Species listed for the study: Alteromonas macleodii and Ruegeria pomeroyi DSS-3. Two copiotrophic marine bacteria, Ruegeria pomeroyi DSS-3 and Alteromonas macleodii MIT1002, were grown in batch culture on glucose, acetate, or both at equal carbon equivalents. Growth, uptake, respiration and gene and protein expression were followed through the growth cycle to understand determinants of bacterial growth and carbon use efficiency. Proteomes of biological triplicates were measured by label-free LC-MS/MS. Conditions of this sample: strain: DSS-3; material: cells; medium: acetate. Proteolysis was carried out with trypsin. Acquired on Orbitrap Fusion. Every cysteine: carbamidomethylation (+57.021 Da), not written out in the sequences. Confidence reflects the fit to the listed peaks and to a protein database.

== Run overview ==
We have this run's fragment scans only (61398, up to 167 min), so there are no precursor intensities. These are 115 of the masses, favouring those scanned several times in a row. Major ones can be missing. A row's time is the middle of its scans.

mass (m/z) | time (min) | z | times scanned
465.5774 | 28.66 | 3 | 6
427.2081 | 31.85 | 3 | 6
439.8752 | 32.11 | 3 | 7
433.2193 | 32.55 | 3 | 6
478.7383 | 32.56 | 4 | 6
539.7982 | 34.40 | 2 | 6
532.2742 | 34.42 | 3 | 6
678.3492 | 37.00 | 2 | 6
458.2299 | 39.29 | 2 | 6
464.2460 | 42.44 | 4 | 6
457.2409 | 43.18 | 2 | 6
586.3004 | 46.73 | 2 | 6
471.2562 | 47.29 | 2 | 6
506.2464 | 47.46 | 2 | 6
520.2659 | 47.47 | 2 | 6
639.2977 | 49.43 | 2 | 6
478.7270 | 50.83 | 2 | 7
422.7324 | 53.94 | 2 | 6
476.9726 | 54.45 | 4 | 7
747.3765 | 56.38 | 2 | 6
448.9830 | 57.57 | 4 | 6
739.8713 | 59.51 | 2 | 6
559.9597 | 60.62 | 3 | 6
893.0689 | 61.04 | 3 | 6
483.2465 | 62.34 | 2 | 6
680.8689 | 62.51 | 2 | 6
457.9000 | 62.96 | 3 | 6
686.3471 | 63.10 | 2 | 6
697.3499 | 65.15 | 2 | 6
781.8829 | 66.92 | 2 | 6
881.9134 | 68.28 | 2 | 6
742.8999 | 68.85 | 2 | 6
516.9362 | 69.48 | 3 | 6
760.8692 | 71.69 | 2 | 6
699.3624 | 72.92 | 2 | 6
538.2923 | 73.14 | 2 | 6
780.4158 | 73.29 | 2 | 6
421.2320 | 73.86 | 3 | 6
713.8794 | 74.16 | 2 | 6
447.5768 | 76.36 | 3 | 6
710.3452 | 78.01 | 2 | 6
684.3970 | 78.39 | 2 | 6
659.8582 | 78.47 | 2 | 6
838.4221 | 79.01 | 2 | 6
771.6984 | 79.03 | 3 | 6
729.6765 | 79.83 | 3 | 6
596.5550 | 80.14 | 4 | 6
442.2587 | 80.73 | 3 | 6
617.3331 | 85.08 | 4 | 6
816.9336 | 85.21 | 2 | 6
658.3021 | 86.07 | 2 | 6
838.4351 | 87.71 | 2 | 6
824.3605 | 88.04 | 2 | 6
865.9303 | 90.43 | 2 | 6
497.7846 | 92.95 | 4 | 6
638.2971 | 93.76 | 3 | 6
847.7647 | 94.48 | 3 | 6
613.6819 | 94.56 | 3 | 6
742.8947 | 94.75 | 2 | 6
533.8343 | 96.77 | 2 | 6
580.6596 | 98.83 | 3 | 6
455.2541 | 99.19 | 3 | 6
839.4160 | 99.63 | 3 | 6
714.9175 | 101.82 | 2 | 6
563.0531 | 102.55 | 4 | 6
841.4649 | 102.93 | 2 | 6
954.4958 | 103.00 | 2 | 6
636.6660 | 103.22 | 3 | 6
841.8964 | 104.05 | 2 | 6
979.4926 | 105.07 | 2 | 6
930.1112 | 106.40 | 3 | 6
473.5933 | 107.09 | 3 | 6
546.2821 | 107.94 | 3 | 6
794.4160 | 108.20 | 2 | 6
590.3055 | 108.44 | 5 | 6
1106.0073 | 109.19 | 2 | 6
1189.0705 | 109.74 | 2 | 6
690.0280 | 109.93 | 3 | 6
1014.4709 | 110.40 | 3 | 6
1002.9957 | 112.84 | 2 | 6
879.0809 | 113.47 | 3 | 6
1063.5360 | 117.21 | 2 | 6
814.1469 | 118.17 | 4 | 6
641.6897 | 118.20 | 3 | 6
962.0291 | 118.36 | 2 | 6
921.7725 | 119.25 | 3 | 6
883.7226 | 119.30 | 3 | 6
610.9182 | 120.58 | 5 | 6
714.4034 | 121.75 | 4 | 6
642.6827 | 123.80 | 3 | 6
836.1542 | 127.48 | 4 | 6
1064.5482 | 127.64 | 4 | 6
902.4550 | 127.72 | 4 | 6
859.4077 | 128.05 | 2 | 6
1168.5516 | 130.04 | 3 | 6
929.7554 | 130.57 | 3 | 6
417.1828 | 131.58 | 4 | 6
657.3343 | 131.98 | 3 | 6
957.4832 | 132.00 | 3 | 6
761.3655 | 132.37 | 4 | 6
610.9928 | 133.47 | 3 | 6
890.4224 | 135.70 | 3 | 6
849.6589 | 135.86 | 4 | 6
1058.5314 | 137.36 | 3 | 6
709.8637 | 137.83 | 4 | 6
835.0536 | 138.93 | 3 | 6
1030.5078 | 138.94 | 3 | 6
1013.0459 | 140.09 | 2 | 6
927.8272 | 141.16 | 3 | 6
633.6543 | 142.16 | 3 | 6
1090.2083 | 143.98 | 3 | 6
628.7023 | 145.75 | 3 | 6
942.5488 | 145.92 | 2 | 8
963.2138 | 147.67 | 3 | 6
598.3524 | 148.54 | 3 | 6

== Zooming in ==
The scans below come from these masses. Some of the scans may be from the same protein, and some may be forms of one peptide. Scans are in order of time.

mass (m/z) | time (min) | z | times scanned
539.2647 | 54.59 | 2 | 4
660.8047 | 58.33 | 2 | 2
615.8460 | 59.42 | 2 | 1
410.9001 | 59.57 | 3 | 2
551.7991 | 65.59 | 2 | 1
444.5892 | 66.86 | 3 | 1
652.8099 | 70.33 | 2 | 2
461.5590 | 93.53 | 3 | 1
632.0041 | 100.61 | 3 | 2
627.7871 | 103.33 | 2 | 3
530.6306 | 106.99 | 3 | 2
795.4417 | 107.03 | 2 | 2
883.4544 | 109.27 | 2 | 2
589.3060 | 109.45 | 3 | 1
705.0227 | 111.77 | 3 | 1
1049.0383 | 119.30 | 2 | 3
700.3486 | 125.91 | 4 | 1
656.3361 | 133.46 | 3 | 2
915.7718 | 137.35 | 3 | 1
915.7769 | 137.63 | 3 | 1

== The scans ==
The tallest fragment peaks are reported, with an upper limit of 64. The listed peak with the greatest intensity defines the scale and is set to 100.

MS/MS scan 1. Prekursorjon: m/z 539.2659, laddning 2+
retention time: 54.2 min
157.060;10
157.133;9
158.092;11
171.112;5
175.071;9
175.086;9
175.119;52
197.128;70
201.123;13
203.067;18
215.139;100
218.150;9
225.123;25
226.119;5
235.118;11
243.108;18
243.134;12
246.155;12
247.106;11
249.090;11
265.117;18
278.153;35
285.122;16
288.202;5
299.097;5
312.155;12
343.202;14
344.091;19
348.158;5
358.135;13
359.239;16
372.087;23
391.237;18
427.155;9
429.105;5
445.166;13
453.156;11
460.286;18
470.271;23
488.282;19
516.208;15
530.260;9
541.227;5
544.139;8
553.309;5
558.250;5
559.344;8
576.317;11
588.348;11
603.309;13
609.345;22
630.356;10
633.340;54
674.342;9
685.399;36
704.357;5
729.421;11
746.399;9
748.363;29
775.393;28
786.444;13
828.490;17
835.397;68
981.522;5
Potential peptides:
- ELSDGGQIMK | confident
What each peak is:
a2: 215.14
y8: 835.40
y6: 633.34
y2: 278.15
y7: 748.36
b2-H2O: 225.12
internal GGQ: 243.11
y3: 391.24
internal DGGQ: 358.14
b2: 243.13
b3-H2O: 312.16
y5: 576.32
parent-H2O^2: 530.26
b6-H2O: 541.23

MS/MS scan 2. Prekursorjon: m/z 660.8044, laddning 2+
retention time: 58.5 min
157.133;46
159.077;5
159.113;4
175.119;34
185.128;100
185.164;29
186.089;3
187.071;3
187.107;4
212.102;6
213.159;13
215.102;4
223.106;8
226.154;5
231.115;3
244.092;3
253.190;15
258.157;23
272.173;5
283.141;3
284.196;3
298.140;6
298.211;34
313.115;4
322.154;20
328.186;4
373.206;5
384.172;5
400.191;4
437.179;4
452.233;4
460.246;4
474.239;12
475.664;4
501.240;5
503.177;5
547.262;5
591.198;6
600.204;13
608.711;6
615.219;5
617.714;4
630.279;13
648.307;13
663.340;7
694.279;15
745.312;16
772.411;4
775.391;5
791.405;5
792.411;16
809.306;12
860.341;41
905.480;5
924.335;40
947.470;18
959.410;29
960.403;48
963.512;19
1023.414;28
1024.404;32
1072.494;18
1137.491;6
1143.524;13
Potential peptides:
- IAIVDDEQDM(+15.99)R | fairly confident
What each peak is:
b2: 185.13
a2: 157.13
y7-CH4SO: 860.34
y7: 924.34
b3: 298.21
y1: 175.12
y8-CH4SO: 959.41
y2-CH4SO: 258.16
y2: 322.15
y9-CH4SO: 1072.49
y6-CH4SO: 745.31
y5: 694.28
y5-CH4SO: 630.28
y10-CH4SO: 1143.52
y6: 809.31
y4-CH4SO: 501.24
y3: 437.18
internal IVD: 328.19
internal AIV: 284.20

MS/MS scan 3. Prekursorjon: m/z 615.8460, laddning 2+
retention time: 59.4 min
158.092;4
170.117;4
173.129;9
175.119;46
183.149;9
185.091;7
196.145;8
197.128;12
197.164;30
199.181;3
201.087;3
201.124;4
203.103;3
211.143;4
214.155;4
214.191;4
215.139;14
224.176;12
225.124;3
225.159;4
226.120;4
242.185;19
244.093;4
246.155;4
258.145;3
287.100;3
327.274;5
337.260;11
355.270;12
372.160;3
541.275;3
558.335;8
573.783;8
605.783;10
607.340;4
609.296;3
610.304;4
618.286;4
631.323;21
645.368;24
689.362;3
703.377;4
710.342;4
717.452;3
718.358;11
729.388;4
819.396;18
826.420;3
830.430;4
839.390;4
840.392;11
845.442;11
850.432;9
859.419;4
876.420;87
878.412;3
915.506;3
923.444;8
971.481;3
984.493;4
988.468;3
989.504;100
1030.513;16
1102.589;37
Potential peptides:
- KLIGTSPVMER | confident
What each peak is:
y9: 989.50
y8: 876.42
y1: 175.12
y10: 1102.59
y5: 631.32
b2: 242.19
y7: 819.40
internal PV: 197.13
b3: 355.27
b2-H2O: 224.18
b3-H2O: 337.26
y6: 718.36
internal SP: 185.09
a3: 327.27
a2: 214.19
b2-NH3: 225.16
y1-NH3: 158.09

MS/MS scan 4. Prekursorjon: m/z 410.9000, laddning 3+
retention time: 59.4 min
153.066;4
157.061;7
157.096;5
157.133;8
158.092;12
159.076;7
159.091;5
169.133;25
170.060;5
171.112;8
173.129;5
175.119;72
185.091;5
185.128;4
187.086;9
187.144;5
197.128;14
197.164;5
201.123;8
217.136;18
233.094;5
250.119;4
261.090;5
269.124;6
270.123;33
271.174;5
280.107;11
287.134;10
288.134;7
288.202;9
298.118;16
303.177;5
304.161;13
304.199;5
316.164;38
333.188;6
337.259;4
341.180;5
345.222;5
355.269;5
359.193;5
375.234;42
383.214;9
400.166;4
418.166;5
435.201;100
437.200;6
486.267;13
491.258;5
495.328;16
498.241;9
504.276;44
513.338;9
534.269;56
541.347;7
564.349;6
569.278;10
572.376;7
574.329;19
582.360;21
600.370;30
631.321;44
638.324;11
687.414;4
The same neutral mass as scan 3, at another charge and at about the same time. The peaks in common include that scan's b3, y1 and y5.
Potential peptides:
- KLIGTSPVMER | confident
What each peak is:
y3: 435.20
y1: 175.12
y4: 534.27
y5: 631.32
y5^2: 316.16
b6: 600.37
b3-H2O^2: 169.13
b6-H2O: 582.36
b5-H2O: 495.33
internal PV: 197.13
y2: 304.16
y1-NH3: 158.09
y2-NH3: 287.13
b5: 513.34
internal IG: 171.11
internal GT: 159.08
a6: 572.38
internal ME-CO: 233.09
b3: 355.27
internal SP-CO: 157.10
internal ME: 261.09
internal IGTS: 359.19
internal SP: 185.09
b3-H2O: 337.26

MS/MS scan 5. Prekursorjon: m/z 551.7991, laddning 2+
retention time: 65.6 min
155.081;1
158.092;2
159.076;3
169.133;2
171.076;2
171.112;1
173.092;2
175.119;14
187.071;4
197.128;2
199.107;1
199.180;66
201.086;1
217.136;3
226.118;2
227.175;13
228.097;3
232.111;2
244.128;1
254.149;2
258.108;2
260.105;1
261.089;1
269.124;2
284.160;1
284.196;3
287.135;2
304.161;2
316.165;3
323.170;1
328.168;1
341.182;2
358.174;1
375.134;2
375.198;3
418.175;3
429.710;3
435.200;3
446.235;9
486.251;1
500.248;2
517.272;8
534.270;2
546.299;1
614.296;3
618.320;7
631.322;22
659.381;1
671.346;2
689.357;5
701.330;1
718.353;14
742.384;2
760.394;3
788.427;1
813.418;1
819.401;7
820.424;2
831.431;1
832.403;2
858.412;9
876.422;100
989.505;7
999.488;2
Against scan 3, this peptide measures about 128.09 Da lighter. Recurring here: that scan's y1, y5, y6, y7, y8 and y9. Shifted by that mass: scan 3's b3 to 227.18 (b2 here).
Potential peptides:
- LIGTSPVMER | confident
What each peak is:
y8: 876.42
a2: 199.18
y5: 631.32
y6: 718.35
y1: 175.12
b2: 227.18
y8-H2O: 858.41
y7: 819.40
y9: 989.51
y5^2: 316.17
internal GT: 159.08
y3: 435.20
y3-NH3: 418.18
y5-NH3: 614.30
b3: 284.20
y8-H2O^2: 429.71
y2: 304.16
y4: 534.27
y2-NH3: 287.14
internal PV: 197.13
internal PV-CO: 169.13
y1-NH3: 158.09
internal ME: 261.09
y9-H2O^2: 486.25
internal IG: 171.11
internal SPV: 284.16
y6-NH3: 701.33
internal PVM: 328.17
Another precursor seems to contribute: ADSTCVDAAAATAAAER (3+, m/z 550.92): b2 187.07, y3 375.20, y4 446.24, y5 517.27, y6 618.32, y7 689.36, y8 760.39, y9 831.43

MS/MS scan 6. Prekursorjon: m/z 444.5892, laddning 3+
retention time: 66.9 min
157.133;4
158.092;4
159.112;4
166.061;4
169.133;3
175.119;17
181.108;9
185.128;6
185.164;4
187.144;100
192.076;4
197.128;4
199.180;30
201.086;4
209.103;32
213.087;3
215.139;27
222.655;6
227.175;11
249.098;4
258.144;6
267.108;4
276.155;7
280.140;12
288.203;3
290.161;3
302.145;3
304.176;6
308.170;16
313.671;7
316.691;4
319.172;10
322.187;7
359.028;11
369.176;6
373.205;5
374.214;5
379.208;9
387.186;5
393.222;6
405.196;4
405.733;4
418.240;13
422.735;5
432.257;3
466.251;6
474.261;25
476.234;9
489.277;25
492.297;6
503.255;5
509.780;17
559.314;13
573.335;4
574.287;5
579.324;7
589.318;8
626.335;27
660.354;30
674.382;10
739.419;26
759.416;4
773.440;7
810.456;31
Potential peptides:
- TLVAHALHAVGSR | confident
What each peak is:
a2: 187.14
internal AH: 209.10
y8: 810.46
y6: 626.34
b2: 215.14
y7: 739.42
y9^2: 474.26
y5: 489.28
y1: 175.12
y10^2: 509.78
internal VAH: 308.17
y4: 418.24
y11^2: 559.31
internal AHA: 280.14
y3: 319.17
internal VAHA: 379.21
internal AH-CO: 181.11
internal HAL: 322.19
y6^2: 313.67
b12^2: 579.32
internal AL: 185.13
internal AHAL: 393.22
y8^2: 405.73
y1-NH3: 158.09
internal AL-CO: 157.13
b2-H2O: 197.13
y3-NH3: 302.15
Another precursor seems to contribute: LLALAEEK (2+, m/z 443.77): b2 227.18, y2 276.16, y3 405.20, y4 476.23, y5 589.32, y6 660.35, y7 773.44

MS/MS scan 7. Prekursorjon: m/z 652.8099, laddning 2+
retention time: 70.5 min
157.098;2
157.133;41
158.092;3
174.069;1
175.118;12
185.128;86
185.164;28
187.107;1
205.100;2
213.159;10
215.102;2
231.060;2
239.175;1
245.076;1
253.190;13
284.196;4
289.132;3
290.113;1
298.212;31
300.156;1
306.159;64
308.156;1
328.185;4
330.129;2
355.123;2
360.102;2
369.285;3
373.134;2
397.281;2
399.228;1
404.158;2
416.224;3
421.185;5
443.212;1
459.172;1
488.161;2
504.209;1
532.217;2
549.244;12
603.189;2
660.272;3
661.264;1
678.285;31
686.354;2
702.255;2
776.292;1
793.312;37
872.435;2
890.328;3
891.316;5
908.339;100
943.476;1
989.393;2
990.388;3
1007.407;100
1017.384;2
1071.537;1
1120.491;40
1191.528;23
Relative to scan 2, the neutral mass is about 15.99 Da lighter. Shared peaks include scan 2's b2, b3 and y1. Shifted by that mass: that scan's y2 to 306.16, y3 to 421.19, y5 to 678.29, y6 to 793.31, y7 to 908.34.
Potential peptides:
- IAIVDDEQDMR | confident
What each peak is:
y7: 908.34
y8: 1007.41
b2: 185.13
y2: 306.16
a2: 157.13
y9: 1120.49
y6: 793.31
b3: 298.21
y5: 678.29
internal IV-CO: 185.16
y10: 1191.53
y4: 549.24
y1: 175.12
internal IV: 213.16
y7-NH3: 891.32
y3: 421.19
internal IVD: 328.19
internal AIV: 284.20
y2-NH3: 289.13
y5-H2O: 660.27
a4: 369.29
y7-H2O: 890.33
y8-NH3: 990.39
y1-NH3: 158.09
y4-NH3: 532.22
internal DDE: 360.10
y8-H2O: 989.39
internal VDD: 330.13
internal DDEQ: 488.16
internal DEQ-H2O: 355.12
y3-NH3: 404.16
internal VD: 215.10
b4: 397.28
internal DD: 231.06
internal DEQ: 373.13
y8^2: 504.21
y6-NH3: 776.29
y5-NH3: 661.26
internal DE: 245.08
internal VDDE: 459.17
internal IVDD: 443.21
internal VD-CO: 187.11

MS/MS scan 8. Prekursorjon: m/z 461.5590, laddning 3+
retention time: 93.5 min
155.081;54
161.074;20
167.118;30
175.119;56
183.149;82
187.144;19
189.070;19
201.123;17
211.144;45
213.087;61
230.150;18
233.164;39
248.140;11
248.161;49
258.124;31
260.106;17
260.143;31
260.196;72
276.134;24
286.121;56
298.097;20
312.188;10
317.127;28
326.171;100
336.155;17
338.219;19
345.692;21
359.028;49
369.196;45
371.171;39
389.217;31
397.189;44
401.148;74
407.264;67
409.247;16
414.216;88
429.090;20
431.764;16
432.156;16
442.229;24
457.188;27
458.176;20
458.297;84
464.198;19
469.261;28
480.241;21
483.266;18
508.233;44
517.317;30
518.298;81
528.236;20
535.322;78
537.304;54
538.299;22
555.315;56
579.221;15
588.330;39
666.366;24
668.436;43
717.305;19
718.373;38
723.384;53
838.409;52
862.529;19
Potential peptides:
- KMPGMDGMQFLK | confident
What each peak is:
b4: 414.22
y4-NH3: 518.30
y4: 535.32
internal PGMD: 401.15
y2: 260.20
y3: 407.26
internal MPG: 286.12
y6: 723.38
y7: 838.41
b4-NH3: 397.19
b2: 260.14
internal QFL: 389.22
internal GMQ: 317.13
y5: 666.37
b7: 717.31
internal GMQF: 464.20
internal DGMQ: 432.16

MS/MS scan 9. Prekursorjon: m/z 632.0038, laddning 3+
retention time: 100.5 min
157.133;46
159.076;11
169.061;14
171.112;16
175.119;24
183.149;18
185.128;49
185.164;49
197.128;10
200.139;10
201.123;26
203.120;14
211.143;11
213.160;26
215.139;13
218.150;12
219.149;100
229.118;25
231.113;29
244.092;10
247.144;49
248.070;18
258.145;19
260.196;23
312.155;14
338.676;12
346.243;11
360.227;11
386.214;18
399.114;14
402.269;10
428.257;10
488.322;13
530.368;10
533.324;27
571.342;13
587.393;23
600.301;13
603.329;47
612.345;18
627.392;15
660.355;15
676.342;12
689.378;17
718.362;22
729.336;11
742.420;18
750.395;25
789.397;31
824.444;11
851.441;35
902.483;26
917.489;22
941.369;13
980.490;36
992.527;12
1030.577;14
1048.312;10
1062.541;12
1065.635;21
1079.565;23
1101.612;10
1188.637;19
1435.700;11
Potential peptides: no peptide assigned

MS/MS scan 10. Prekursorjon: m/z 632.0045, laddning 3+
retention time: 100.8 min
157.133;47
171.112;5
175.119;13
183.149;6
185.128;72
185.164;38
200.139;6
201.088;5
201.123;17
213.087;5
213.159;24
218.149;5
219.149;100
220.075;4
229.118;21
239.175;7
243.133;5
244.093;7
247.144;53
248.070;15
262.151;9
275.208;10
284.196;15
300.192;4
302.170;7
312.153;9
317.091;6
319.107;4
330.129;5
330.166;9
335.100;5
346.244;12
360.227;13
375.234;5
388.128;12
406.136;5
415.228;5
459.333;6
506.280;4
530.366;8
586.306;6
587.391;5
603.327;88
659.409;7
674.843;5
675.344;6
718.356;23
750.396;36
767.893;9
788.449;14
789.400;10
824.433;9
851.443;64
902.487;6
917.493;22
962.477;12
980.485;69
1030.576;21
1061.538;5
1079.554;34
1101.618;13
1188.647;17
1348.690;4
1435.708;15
Potential peptides: unknown

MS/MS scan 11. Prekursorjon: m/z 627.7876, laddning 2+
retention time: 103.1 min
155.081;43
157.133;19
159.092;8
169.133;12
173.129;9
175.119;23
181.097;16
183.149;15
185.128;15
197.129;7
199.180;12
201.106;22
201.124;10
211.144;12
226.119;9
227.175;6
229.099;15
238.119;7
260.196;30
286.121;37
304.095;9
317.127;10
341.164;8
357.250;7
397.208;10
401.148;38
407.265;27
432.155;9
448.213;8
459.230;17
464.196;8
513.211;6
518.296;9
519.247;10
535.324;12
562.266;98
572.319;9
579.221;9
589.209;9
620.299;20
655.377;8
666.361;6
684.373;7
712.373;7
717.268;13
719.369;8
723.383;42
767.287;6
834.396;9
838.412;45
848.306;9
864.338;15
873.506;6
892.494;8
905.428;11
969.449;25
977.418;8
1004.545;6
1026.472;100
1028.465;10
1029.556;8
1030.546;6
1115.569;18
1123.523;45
Compared with scan 8, the neutral mass is about 128.09 Da lighter. The peaks in common include scan 8's y2, y3, y4, y5, y6 and y7. Moved by the same mass: scan 8's b4 to 286.12 (b3 here), b7 to 589.21 (b6 here).
Potential peptides:
- MPGMDGMQFLK | confident
What each peak is:
y9: 1026.47
y10^2: 562.27
y10: 1123.52
y7: 838.41
internal PG: 155.08
y6: 723.38
internal PGMD: 401.15
b3: 286.12
y2: 260.20
y3: 407.27
y8: 969.45
a2: 201.11
b2: 229.10
y4: 535.32
internal GMQ: 317.13
b8: 848.31
b6: 589.21
internal GMD: 304.10
y4-NH3: 518.30
internal DGMQ: 432.16
internal GMQF: 464.20
y5: 666.36

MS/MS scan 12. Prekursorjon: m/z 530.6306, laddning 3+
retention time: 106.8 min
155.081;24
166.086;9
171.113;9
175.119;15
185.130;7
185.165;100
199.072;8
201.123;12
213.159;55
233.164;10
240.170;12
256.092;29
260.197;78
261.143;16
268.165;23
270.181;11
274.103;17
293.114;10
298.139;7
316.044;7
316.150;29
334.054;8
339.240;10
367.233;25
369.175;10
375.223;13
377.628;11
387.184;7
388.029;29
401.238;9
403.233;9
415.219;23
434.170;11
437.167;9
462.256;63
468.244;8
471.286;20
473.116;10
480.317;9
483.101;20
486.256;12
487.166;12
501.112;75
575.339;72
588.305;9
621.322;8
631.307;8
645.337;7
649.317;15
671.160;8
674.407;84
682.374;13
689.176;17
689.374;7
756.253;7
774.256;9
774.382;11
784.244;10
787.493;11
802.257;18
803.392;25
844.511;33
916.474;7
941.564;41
Potential peptides:
- VLGSEYPGIVISDIK | confident
What each peak is:
a2: 185.17
y6: 674.41
y2: 260.20
y5: 575.34
y4: 462.26
b2: 213.16
y9: 941.56
y8: 844.51
internal GSE-H2O: 256.09
internal ISD: 316.15
b8: 803.39
internal PGIV: 367.23
internal PG: 155.08
internal PGI: 268.17
internal VISD: 415.22
y9^2: 471.29
internal GSE: 274.10
b6: 649.32
y3: 375.22
internal IS: 201.12
b5: 486.26
y7: 787.49
b3: 270.18
internal EY: 293.11
internal PGIVI: 480.32
internal GSEY: 437.17
internal LG: 171.11
b5-H2O: 468.24
b6-H2O: 631.31
a6: 621.32
internal ISD-H2O: 298.14
b9: 916.47
internal LGSE: 387.18

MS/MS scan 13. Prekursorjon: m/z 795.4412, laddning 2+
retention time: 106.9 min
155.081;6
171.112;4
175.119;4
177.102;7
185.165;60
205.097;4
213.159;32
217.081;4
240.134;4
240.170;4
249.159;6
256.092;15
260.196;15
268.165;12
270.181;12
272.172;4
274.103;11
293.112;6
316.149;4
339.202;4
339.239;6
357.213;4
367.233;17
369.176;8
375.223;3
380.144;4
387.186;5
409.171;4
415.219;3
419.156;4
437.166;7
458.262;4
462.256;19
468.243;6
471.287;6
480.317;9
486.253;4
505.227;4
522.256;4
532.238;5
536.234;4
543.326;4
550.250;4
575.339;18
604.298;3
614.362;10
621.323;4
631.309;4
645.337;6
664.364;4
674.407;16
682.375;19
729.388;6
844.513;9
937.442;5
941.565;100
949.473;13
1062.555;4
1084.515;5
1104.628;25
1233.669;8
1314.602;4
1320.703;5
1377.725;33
The same neutral mass as scan 12, at another charge and at about the same time. Shared peaks include that scan's y2, y3, y4, y5, y6, y8, y9 and y9^2.
Potential peptides:
- VLGSEYPGIVISDIK | confident
What each peak is:
y9: 941.57
a2: 185.17
y13: 1377.73
b2: 213.16
y10: 1104.63
y4: 462.26
y5: 575.34
internal PGIV: 367.23
y6: 674.41
y2: 260.20
internal GSE-H2O: 256.09
internal PGI: 268.17
b3: 270.18
internal GSE: 274.10
y8: 844.51
internal PGIVI: 480.32
y11: 1233.67
internal GSEY: 437.17
internal EY: 293.11
b5-H2O: 468.24
y9^2: 471.29
internal PG: 155.08
internal LGSE: 387.19
y12: 1320.70
b5: 486.25
internal SE: 217.08
b4: 357.21
a5: 458.26
b4-H2O: 339.20
b6-H2O: 631.31
internal LG: 171.11
internal SEY: 380.14
internal ISD: 316.15
y3: 375.22
internal VISD: 415.22

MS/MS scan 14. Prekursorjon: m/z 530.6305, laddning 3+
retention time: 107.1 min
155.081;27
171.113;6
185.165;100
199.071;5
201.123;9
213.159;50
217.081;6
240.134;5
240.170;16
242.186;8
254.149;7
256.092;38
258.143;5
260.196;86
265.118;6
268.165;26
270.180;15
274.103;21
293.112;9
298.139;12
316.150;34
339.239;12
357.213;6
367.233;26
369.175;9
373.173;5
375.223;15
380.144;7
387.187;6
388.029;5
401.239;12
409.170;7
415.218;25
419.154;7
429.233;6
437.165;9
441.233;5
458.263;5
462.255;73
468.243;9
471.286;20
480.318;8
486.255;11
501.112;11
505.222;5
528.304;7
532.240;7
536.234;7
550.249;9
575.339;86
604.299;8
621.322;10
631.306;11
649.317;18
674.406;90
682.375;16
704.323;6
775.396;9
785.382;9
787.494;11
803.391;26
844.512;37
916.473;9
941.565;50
Same precursor as scan 12 and at about the same time. Recurring here: that scan's y3, y4, y5, y6, y7, y8, y9 and y9^2.
Potential peptides:
- VLGSEYPGIVISDIK | confident
What each peak is:
a2: 185.17
y6: 674.41
y2: 260.20
y5: 575.34
y4: 462.26
y9: 941.57
b2: 213.16
internal GSE-H2O: 256.09
y8: 844.51
internal ISD: 316.15
internal PG: 155.08
internal PGIV: 367.23
b8: 803.39
internal PGI: 268.17
internal VISD: 415.22
internal GSE: 274.10
y9^2: 471.29
b6: 649.32
b3: 270.18
y3: 375.22
internal ISD-H2O: 298.14
b5: 486.26
y7: 787.49
b6-H2O: 631.31
a6: 621.32
internal EY: 293.11
internal IS: 201.12
b5-H2O: 468.24
b8-H2O: 785.38
internal GSEY: 437.17
b9: 916.47
a8: 775.40
a3: 242.19
internal PGIVI: 480.32
internal SEY: 380.14
internal LGSE: 387.19
internal LG: 171.11
internal ISDI: 429.23
internal SE: 217.08
b4: 357.21
internal EY-CO: 265.12
internal SE-H2O: 199.07
internal LGS-H2O: 240.13
a5: 458.26
internal LGS: 258.14

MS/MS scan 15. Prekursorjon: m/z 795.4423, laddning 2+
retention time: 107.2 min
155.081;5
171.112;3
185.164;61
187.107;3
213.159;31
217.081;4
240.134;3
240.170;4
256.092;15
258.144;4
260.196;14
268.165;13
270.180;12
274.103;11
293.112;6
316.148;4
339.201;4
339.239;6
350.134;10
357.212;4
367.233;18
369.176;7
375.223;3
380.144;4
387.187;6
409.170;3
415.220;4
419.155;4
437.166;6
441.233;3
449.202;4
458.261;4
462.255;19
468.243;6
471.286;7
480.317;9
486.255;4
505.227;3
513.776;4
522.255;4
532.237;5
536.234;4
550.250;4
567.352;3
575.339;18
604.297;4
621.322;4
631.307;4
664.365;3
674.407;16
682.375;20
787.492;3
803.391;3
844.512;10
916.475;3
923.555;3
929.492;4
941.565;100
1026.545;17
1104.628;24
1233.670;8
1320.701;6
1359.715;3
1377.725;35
Same neutral mass as scan 12, in a different charge state and at about the same time. The peaks in common include that scan's y3, y4, y5, y6, y7, y8, y9 and y9^2.
Potential peptides:
- VLGSEYPGIVISDIK | confident
What each peak is:
y9: 941.57
a2: 185.16
y13: 1377.73
b2: 213.16
y10: 1104.63
y4: 462.26
internal PGIV: 367.23
y5: 575.34
y6: 674.41
internal GSE-H2O: 256.09
y2: 260.20
internal PGI: 268.17
b3: 270.18
internal GSE: 274.10
y8: 844.51
internal PGIVI: 480.32
y11: 1233.67
y9^2: 471.29
internal GSEY: 437.17
y12: 1320.70
internal EY: 293.11
b5-H2O: 468.24
internal LGSE: 387.19
internal PG: 155.08
b5: 486.26
internal SE: 217.08
b6-H2O: 631.31
b4-H2O: 339.20
internal VISD: 415.22
internal SEY: 380.14
internal LGS: 258.14
internal ISD: 316.15
a5: 458.26
b4: 357.21
y9-H2O: 923.56
internal LGS-H2O: 240.13
b8: 803.39
internal LG: 171.11
y3: 375.22
y13-H2O: 1359.72
internal PGIVIS: 567.35
y7: 787.49
b9: 916.48

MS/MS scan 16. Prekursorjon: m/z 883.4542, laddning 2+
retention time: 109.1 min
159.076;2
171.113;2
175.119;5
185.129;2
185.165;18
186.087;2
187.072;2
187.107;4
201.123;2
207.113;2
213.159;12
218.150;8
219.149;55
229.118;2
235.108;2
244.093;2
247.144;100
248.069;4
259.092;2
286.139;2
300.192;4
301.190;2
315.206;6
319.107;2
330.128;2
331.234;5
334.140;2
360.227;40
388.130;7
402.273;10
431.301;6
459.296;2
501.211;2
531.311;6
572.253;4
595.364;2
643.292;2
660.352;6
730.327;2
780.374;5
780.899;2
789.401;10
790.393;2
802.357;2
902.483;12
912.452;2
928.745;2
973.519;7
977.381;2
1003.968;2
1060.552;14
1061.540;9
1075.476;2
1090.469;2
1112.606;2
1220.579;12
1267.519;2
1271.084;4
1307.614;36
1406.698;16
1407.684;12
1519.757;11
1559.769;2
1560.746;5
Potential peptides:
- FVLVSCSALEEEALAK | confident
What each peak is:
b2: 247.14
a2: 219.15
b3: 360.23
y12: 1307.61
internal VL-CO: 185.17
y10: 1060.55
internal VL: 213.16
y11: 1220.58
y8: 902.48
y14: 1519.76
y7: 789.40
y4: 402.27
y2: 218.15
y9: 973.52
y6: 660.35
a4: 431.30
y5: 531.31
y3: 331.23
internal SC: 248.07
internal VS: 187.11
internal LVS: 300.19
internal EE: 259.09
y2-NH3: 201.12
internal EEA: 330.13
b4: 459.30
internal AL: 185.13
internal SA: 159.08
internal CSA: 319.11

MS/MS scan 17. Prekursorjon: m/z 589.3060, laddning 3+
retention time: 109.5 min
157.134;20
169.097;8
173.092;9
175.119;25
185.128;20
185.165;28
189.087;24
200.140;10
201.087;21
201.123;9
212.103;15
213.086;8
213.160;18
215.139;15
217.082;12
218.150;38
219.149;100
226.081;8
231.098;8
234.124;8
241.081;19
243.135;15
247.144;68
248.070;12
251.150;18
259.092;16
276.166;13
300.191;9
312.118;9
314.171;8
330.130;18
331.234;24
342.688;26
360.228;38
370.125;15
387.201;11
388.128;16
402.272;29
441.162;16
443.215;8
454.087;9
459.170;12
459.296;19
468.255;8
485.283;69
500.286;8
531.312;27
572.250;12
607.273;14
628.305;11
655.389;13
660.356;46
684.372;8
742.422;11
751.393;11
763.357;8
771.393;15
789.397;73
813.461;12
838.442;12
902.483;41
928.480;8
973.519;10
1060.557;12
Same neutral mass as scan 16, at another charge and at about the same time. Shared peaks include scan 16's y3, y4, y5, y6, y7, y8, y9 and y10.
Potential peptides:
- FVLVSCSALEEEALAK | confident
What each peak is:
a2: 219.15
y7: 789.40
b2: 247.14
y6: 660.36
y8: 902.48
y2: 218.15
b3: 360.23
y4: 402.27
internal VL-CO: 185.17
y5: 531.31
y3: 331.23
internal EA: 201.09
internal AL-CO: 157.13
internal AL: 185.13
b4: 459.30
internal EE-H2O: 241.08
internal VL: 213.16
internal EEA: 330.13
internal EE: 259.09
y7-H2O: 771.39
internal LE-CO: 215.14
internal LE: 243.14
internal SC: 248.07
y10: 1060.56
internal EEEA: 459.17
y9: 973.52
y2-H2O: 200.14
y2-NH3: 201.12
internal EEA-H2O: 312.12
internal EA-CO: 173.09
internal LVS: 300.19
internal ALEE: 443.22
internal EE-CO: 231.10
internal ALE: 314.17

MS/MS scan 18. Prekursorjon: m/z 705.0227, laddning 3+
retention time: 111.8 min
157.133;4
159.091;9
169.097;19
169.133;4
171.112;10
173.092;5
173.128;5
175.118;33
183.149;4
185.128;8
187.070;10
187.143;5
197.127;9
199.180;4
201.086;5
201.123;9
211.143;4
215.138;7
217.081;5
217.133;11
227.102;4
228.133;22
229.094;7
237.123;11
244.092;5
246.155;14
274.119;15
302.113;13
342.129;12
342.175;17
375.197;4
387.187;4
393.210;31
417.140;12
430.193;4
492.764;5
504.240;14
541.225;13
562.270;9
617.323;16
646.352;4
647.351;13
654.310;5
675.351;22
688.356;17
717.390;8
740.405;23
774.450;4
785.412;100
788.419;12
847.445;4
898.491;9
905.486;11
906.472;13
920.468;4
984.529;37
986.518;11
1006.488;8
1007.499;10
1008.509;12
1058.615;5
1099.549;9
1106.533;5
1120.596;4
Potential peptides:
- LFGPM(+15.99)IPEDAQLPAIEEAR | confident
What each peak is:
y7: 785.41
y1: 175.12
y7^2: 393.21
b6: 675.35
y6: 688.36
y5: 617.32
y4: 504.24
y2: 246.16
internal PEDAQ: 541.23
internal GPM(+15.99): 302.11
a6: 647.35
internal PED: 342.13
y8: 898.49
b5: 562.27
internal PEDAQL: 654.31
y3: 375.20
Another precursor seems to contribute: INNLLTATGLDPFPDRPAGK (3+, m/z 704.05): b2 228.13, b3 342.18, y7 740.41, y9 984.53, y10 1099.55

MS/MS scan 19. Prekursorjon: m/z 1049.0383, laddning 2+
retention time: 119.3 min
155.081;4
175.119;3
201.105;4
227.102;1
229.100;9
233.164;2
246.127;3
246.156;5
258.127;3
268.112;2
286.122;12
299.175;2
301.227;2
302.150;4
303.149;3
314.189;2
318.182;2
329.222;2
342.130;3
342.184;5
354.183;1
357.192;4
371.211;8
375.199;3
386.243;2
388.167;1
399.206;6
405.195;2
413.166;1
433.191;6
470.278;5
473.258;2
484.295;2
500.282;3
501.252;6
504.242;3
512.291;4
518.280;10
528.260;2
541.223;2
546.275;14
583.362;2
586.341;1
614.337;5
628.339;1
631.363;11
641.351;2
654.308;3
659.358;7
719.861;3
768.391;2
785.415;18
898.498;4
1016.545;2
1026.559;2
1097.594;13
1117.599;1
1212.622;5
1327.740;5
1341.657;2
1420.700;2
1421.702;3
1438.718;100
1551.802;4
Compared with scan 18, the neutral mass is about 15.98 Da lighter. Shared peaks include that scan's y1, y2, y3, y4, y7 and y8. Shifted by that mass: scan 18's b5 to 546.28, b6 to 659.36.
Potential peptides:
- LFGPMIPEDAQLPAIEEAR | confident
What each peak is:
y13: 1438.72
y7: 785.42
b5: 546.28
y10: 1097.59
internal GPM: 286.12
a6: 631.36
a5: 518.28
internal PM: 229.10
b6: 659.36
internal GPMI: 399.21
internal FGPM: 433.19
internal PMI: 342.18
y11: 1212.62
y2: 246.16
y3-H2O: 357.19
y14: 1551.80
y8: 898.50
internal GP: 155.08
internal FGP: 302.15
internal PM-CO: 201.11
y4: 504.24
y13^2: 719.86
internal PEDAQL: 654.31
y3: 375.20
internal PED: 342.13
y1: 175.12
y13-NH3: 1421.70
internal PEDAQ: 541.22
y9: 1026.56
y12: 1341.66
a2: 233.16
b6-H2O: 641.35
b5-H2O: 528.26
y7-NH3: 768.39
y13-H2O: 1420.70
b3: 318.18
internal PEDA: 413.17
internal PE: 227.10

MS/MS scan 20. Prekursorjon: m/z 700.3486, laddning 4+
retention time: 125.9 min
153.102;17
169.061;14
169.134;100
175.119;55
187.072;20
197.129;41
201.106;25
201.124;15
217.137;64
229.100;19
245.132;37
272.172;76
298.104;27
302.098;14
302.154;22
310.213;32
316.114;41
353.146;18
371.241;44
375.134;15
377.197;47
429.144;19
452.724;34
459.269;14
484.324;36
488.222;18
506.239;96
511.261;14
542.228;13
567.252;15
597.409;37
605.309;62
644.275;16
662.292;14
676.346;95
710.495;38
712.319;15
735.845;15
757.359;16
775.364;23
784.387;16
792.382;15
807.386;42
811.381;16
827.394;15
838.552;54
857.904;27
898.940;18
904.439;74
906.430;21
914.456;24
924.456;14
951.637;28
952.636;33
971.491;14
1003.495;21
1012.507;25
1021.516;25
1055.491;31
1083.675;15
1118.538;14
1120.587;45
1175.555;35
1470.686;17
Potential peptides:
- LMGADSSLPVIMITGHGDVPMAVEAMR | confident
What each peak is:
internal PV-CO: 169.13
y4: 506.24
y6: 676.35
y8: 904.44
a2: 217.14
y5: 605.31
y1: 175.12
y3: 377.20
y7: 807.39
internal PV: 197.13
b2: 245.13
y11: 1175.56
y8^2: 452.72
internal LPV: 310.21
y16^2: 857.90
internal PM-CO: 201.11
y19^2: 1012.51
y17^2: 914.46
b8: 775.36
b3: 302.15
y9: 1003.50
internal AD: 187.07
internal PM: 229.10
b5: 488.22
y14: 1470.69
b7-H2O: 644.28
b8-H2O: 757.36
internal MGAD: 375.13
y14^2: 735.85
internal SL: 201.12
y15^2: 792.38
y10: 1118.54
b7: 662.29
b10: 971.49

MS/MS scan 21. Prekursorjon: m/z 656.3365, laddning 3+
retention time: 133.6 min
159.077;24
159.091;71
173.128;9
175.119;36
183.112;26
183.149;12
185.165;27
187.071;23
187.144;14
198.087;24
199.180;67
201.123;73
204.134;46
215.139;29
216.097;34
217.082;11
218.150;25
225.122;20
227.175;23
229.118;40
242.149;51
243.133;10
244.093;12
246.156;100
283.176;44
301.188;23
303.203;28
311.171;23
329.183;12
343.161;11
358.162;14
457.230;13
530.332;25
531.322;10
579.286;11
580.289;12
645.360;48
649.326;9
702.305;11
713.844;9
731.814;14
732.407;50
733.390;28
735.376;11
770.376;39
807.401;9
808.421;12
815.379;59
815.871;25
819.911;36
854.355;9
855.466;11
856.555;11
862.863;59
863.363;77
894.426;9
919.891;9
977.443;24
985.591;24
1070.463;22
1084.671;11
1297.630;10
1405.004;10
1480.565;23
Potential peptides:
- GGTLVLEDVESLSDALQAK + a sodium ion in place of a proton (+21.982 Da) (site open) | fairly confident
What each peak is:
y2-NH3: 201.12
y6: 645.36
y14^2: 770.38
y15^2: 819.91
b3: 216.10
y5: 530.33
y2: 218.15
b3-H2O: 198.09
a4: 301.19
b4-H2O: 311.17
b4: 329.18
y12: 1297.63
y13^2: 713.84
y12^2: 649.33
b8: 807.40

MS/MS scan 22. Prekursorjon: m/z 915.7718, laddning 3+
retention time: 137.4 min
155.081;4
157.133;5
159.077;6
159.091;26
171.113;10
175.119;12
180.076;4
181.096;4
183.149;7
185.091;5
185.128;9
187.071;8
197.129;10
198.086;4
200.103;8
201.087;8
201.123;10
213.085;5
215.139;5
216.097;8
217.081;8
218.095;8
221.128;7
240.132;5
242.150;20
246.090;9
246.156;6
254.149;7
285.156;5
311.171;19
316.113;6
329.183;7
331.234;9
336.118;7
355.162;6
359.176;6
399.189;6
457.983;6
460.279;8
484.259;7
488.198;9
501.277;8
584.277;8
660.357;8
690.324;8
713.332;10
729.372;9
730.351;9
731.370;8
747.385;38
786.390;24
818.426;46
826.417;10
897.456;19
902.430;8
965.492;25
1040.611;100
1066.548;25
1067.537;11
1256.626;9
Potential peptides:
- QSISQWLALSGYDTETFASAEEALK | fairly confident
What each peak is:
y8: 818.43
y7: 747.39
immonium W: 159.09
y9: 965.49
y10: 1066.55
b3-H2O: 311.17
b8-NH3: 897.46
internal SI: 201.12
b7-NH3: 826.42
b6-NH3: 713.33
y7-H2O: 729.37
internal LA: 185.13
y23-H2O^2: 1256.63
y3: 331.23
b6: 730.35
internal AE: 201.09
b2: 216.10
y6: 660.36
internal DT: 217.08
y4: 460.28
b3: 329.18
internal GYD: 336.12
internal AS: 159.08
b4-NH3: 399.19
internal LA-CO: 157.13
b2-H2O: 198.09

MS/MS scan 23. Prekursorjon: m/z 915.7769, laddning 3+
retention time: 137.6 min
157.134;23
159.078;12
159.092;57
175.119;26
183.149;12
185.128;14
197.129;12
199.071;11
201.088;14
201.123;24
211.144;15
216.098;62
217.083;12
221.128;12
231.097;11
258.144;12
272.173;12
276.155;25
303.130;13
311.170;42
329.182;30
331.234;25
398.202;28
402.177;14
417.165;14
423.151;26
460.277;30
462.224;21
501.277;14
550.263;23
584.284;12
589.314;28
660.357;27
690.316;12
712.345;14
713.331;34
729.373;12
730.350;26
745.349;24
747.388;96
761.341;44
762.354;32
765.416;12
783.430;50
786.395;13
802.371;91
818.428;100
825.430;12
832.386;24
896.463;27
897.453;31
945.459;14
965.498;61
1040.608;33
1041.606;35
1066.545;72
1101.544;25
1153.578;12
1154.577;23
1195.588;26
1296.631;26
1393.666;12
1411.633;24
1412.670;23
The same precursor as scan 22 and at about the same time. Shared peaks include that scan's b6, y3, y4, y6, y7, y8, y9 and y10.
Potential peptides:
- QSISQWLALSGYDTETFASAEEALK | confident
What each peak is:
y8: 818.43
y7: 747.39
y10: 1066.55
b2: 216.10
y9: 965.50
immonium W: 159.09
b3-H2O: 311.17
b6-NH3: 713.33
b8-NH3: 897.45
b3: 329.18
y4: 460.28
b4-H2O: 398.20
y5: 589.31
b8-H2O: 896.46
y6: 660.36
y11: 1195.59
b6: 730.35
y12: 1296.63
internal SGYD: 423.15
y3: 331.23
y20^2: 1101.54
internal SI: 201.12
internal LA-CO: 157.13
b11-NH3: 1154.58
b6-H2O: 712.35
internal LA: 185.13
internal AE: 201.09
internal SQW: 402.18
internal LSG: 258.14
y7-H2O: 729.37
y13-H2O: 1393.67
internal DT: 217.08
b7-H2O: 825.43
internal AS: 159.08
internal TE: 231.10
b2-NH3: 199.07

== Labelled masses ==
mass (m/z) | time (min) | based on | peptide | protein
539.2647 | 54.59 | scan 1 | ELSDGGQIMK | dctD-1
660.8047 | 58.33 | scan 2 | IAIVDDEQDM(+15.99)R | dctD-1
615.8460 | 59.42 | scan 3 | KLIGTSPVMER | dctD-1
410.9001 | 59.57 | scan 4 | KLIGTSPVMER | dctD-1
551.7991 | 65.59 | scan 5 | LIGTSPVMER | dctD-1
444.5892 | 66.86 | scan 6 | TLVAHALHAVGSR | dctD-1
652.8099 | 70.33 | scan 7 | IAIVDDEQDMR | dctD-1
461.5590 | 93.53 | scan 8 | KMPGMDGMQFLK | dctD-1
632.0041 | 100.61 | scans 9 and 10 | not assigned | -
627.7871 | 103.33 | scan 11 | MPGMDGMQFLK | dctD-1
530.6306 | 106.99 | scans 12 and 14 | VLGSEYPGIVISDIK | dctD-1
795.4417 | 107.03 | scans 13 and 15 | VLGSEYPGIVISDIK | dctD-1
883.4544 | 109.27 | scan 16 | FVLVSCSALEEEALAK | dctD-1
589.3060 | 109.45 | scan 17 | FVLVSCSALEEEALAK | dctD-1
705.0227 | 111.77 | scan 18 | LFGPM(+15.99)IPEDAQLPAIEEAR | dctD-1
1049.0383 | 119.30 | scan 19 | LFGPMIPEDAQLPAIEEAR | dctD-1
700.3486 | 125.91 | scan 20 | LMGADSSLPVIMITGHGDVPMAVEAMR | dctD-1
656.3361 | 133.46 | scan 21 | GGTLVLEDVESLSDALQAK with a sodium ion in place of a proton (+21.982 Da) (unlocalised) | dctD-1
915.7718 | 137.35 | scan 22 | QSISQWLALSGYDTETFASAEEALK | dctD-1
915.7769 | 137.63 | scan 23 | QSISQWLALSGYDTETFASAEEALK | dctD-1

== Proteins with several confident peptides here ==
- Scans 1, 2, 3, 4, 5, 6, 7, 8, 11, 12, 13, 14, 15, 16, 17, 18, 19, 20, 21, 22 and 23: 13 peptides of C4-dicarboxylate transport transcriptional regulatory protein DctD (dctD-1, Q5LS76). These scans cover residues 7-68, 70-96, 135-155, 181-193, 198-213 and 215-252 of its 444 residues.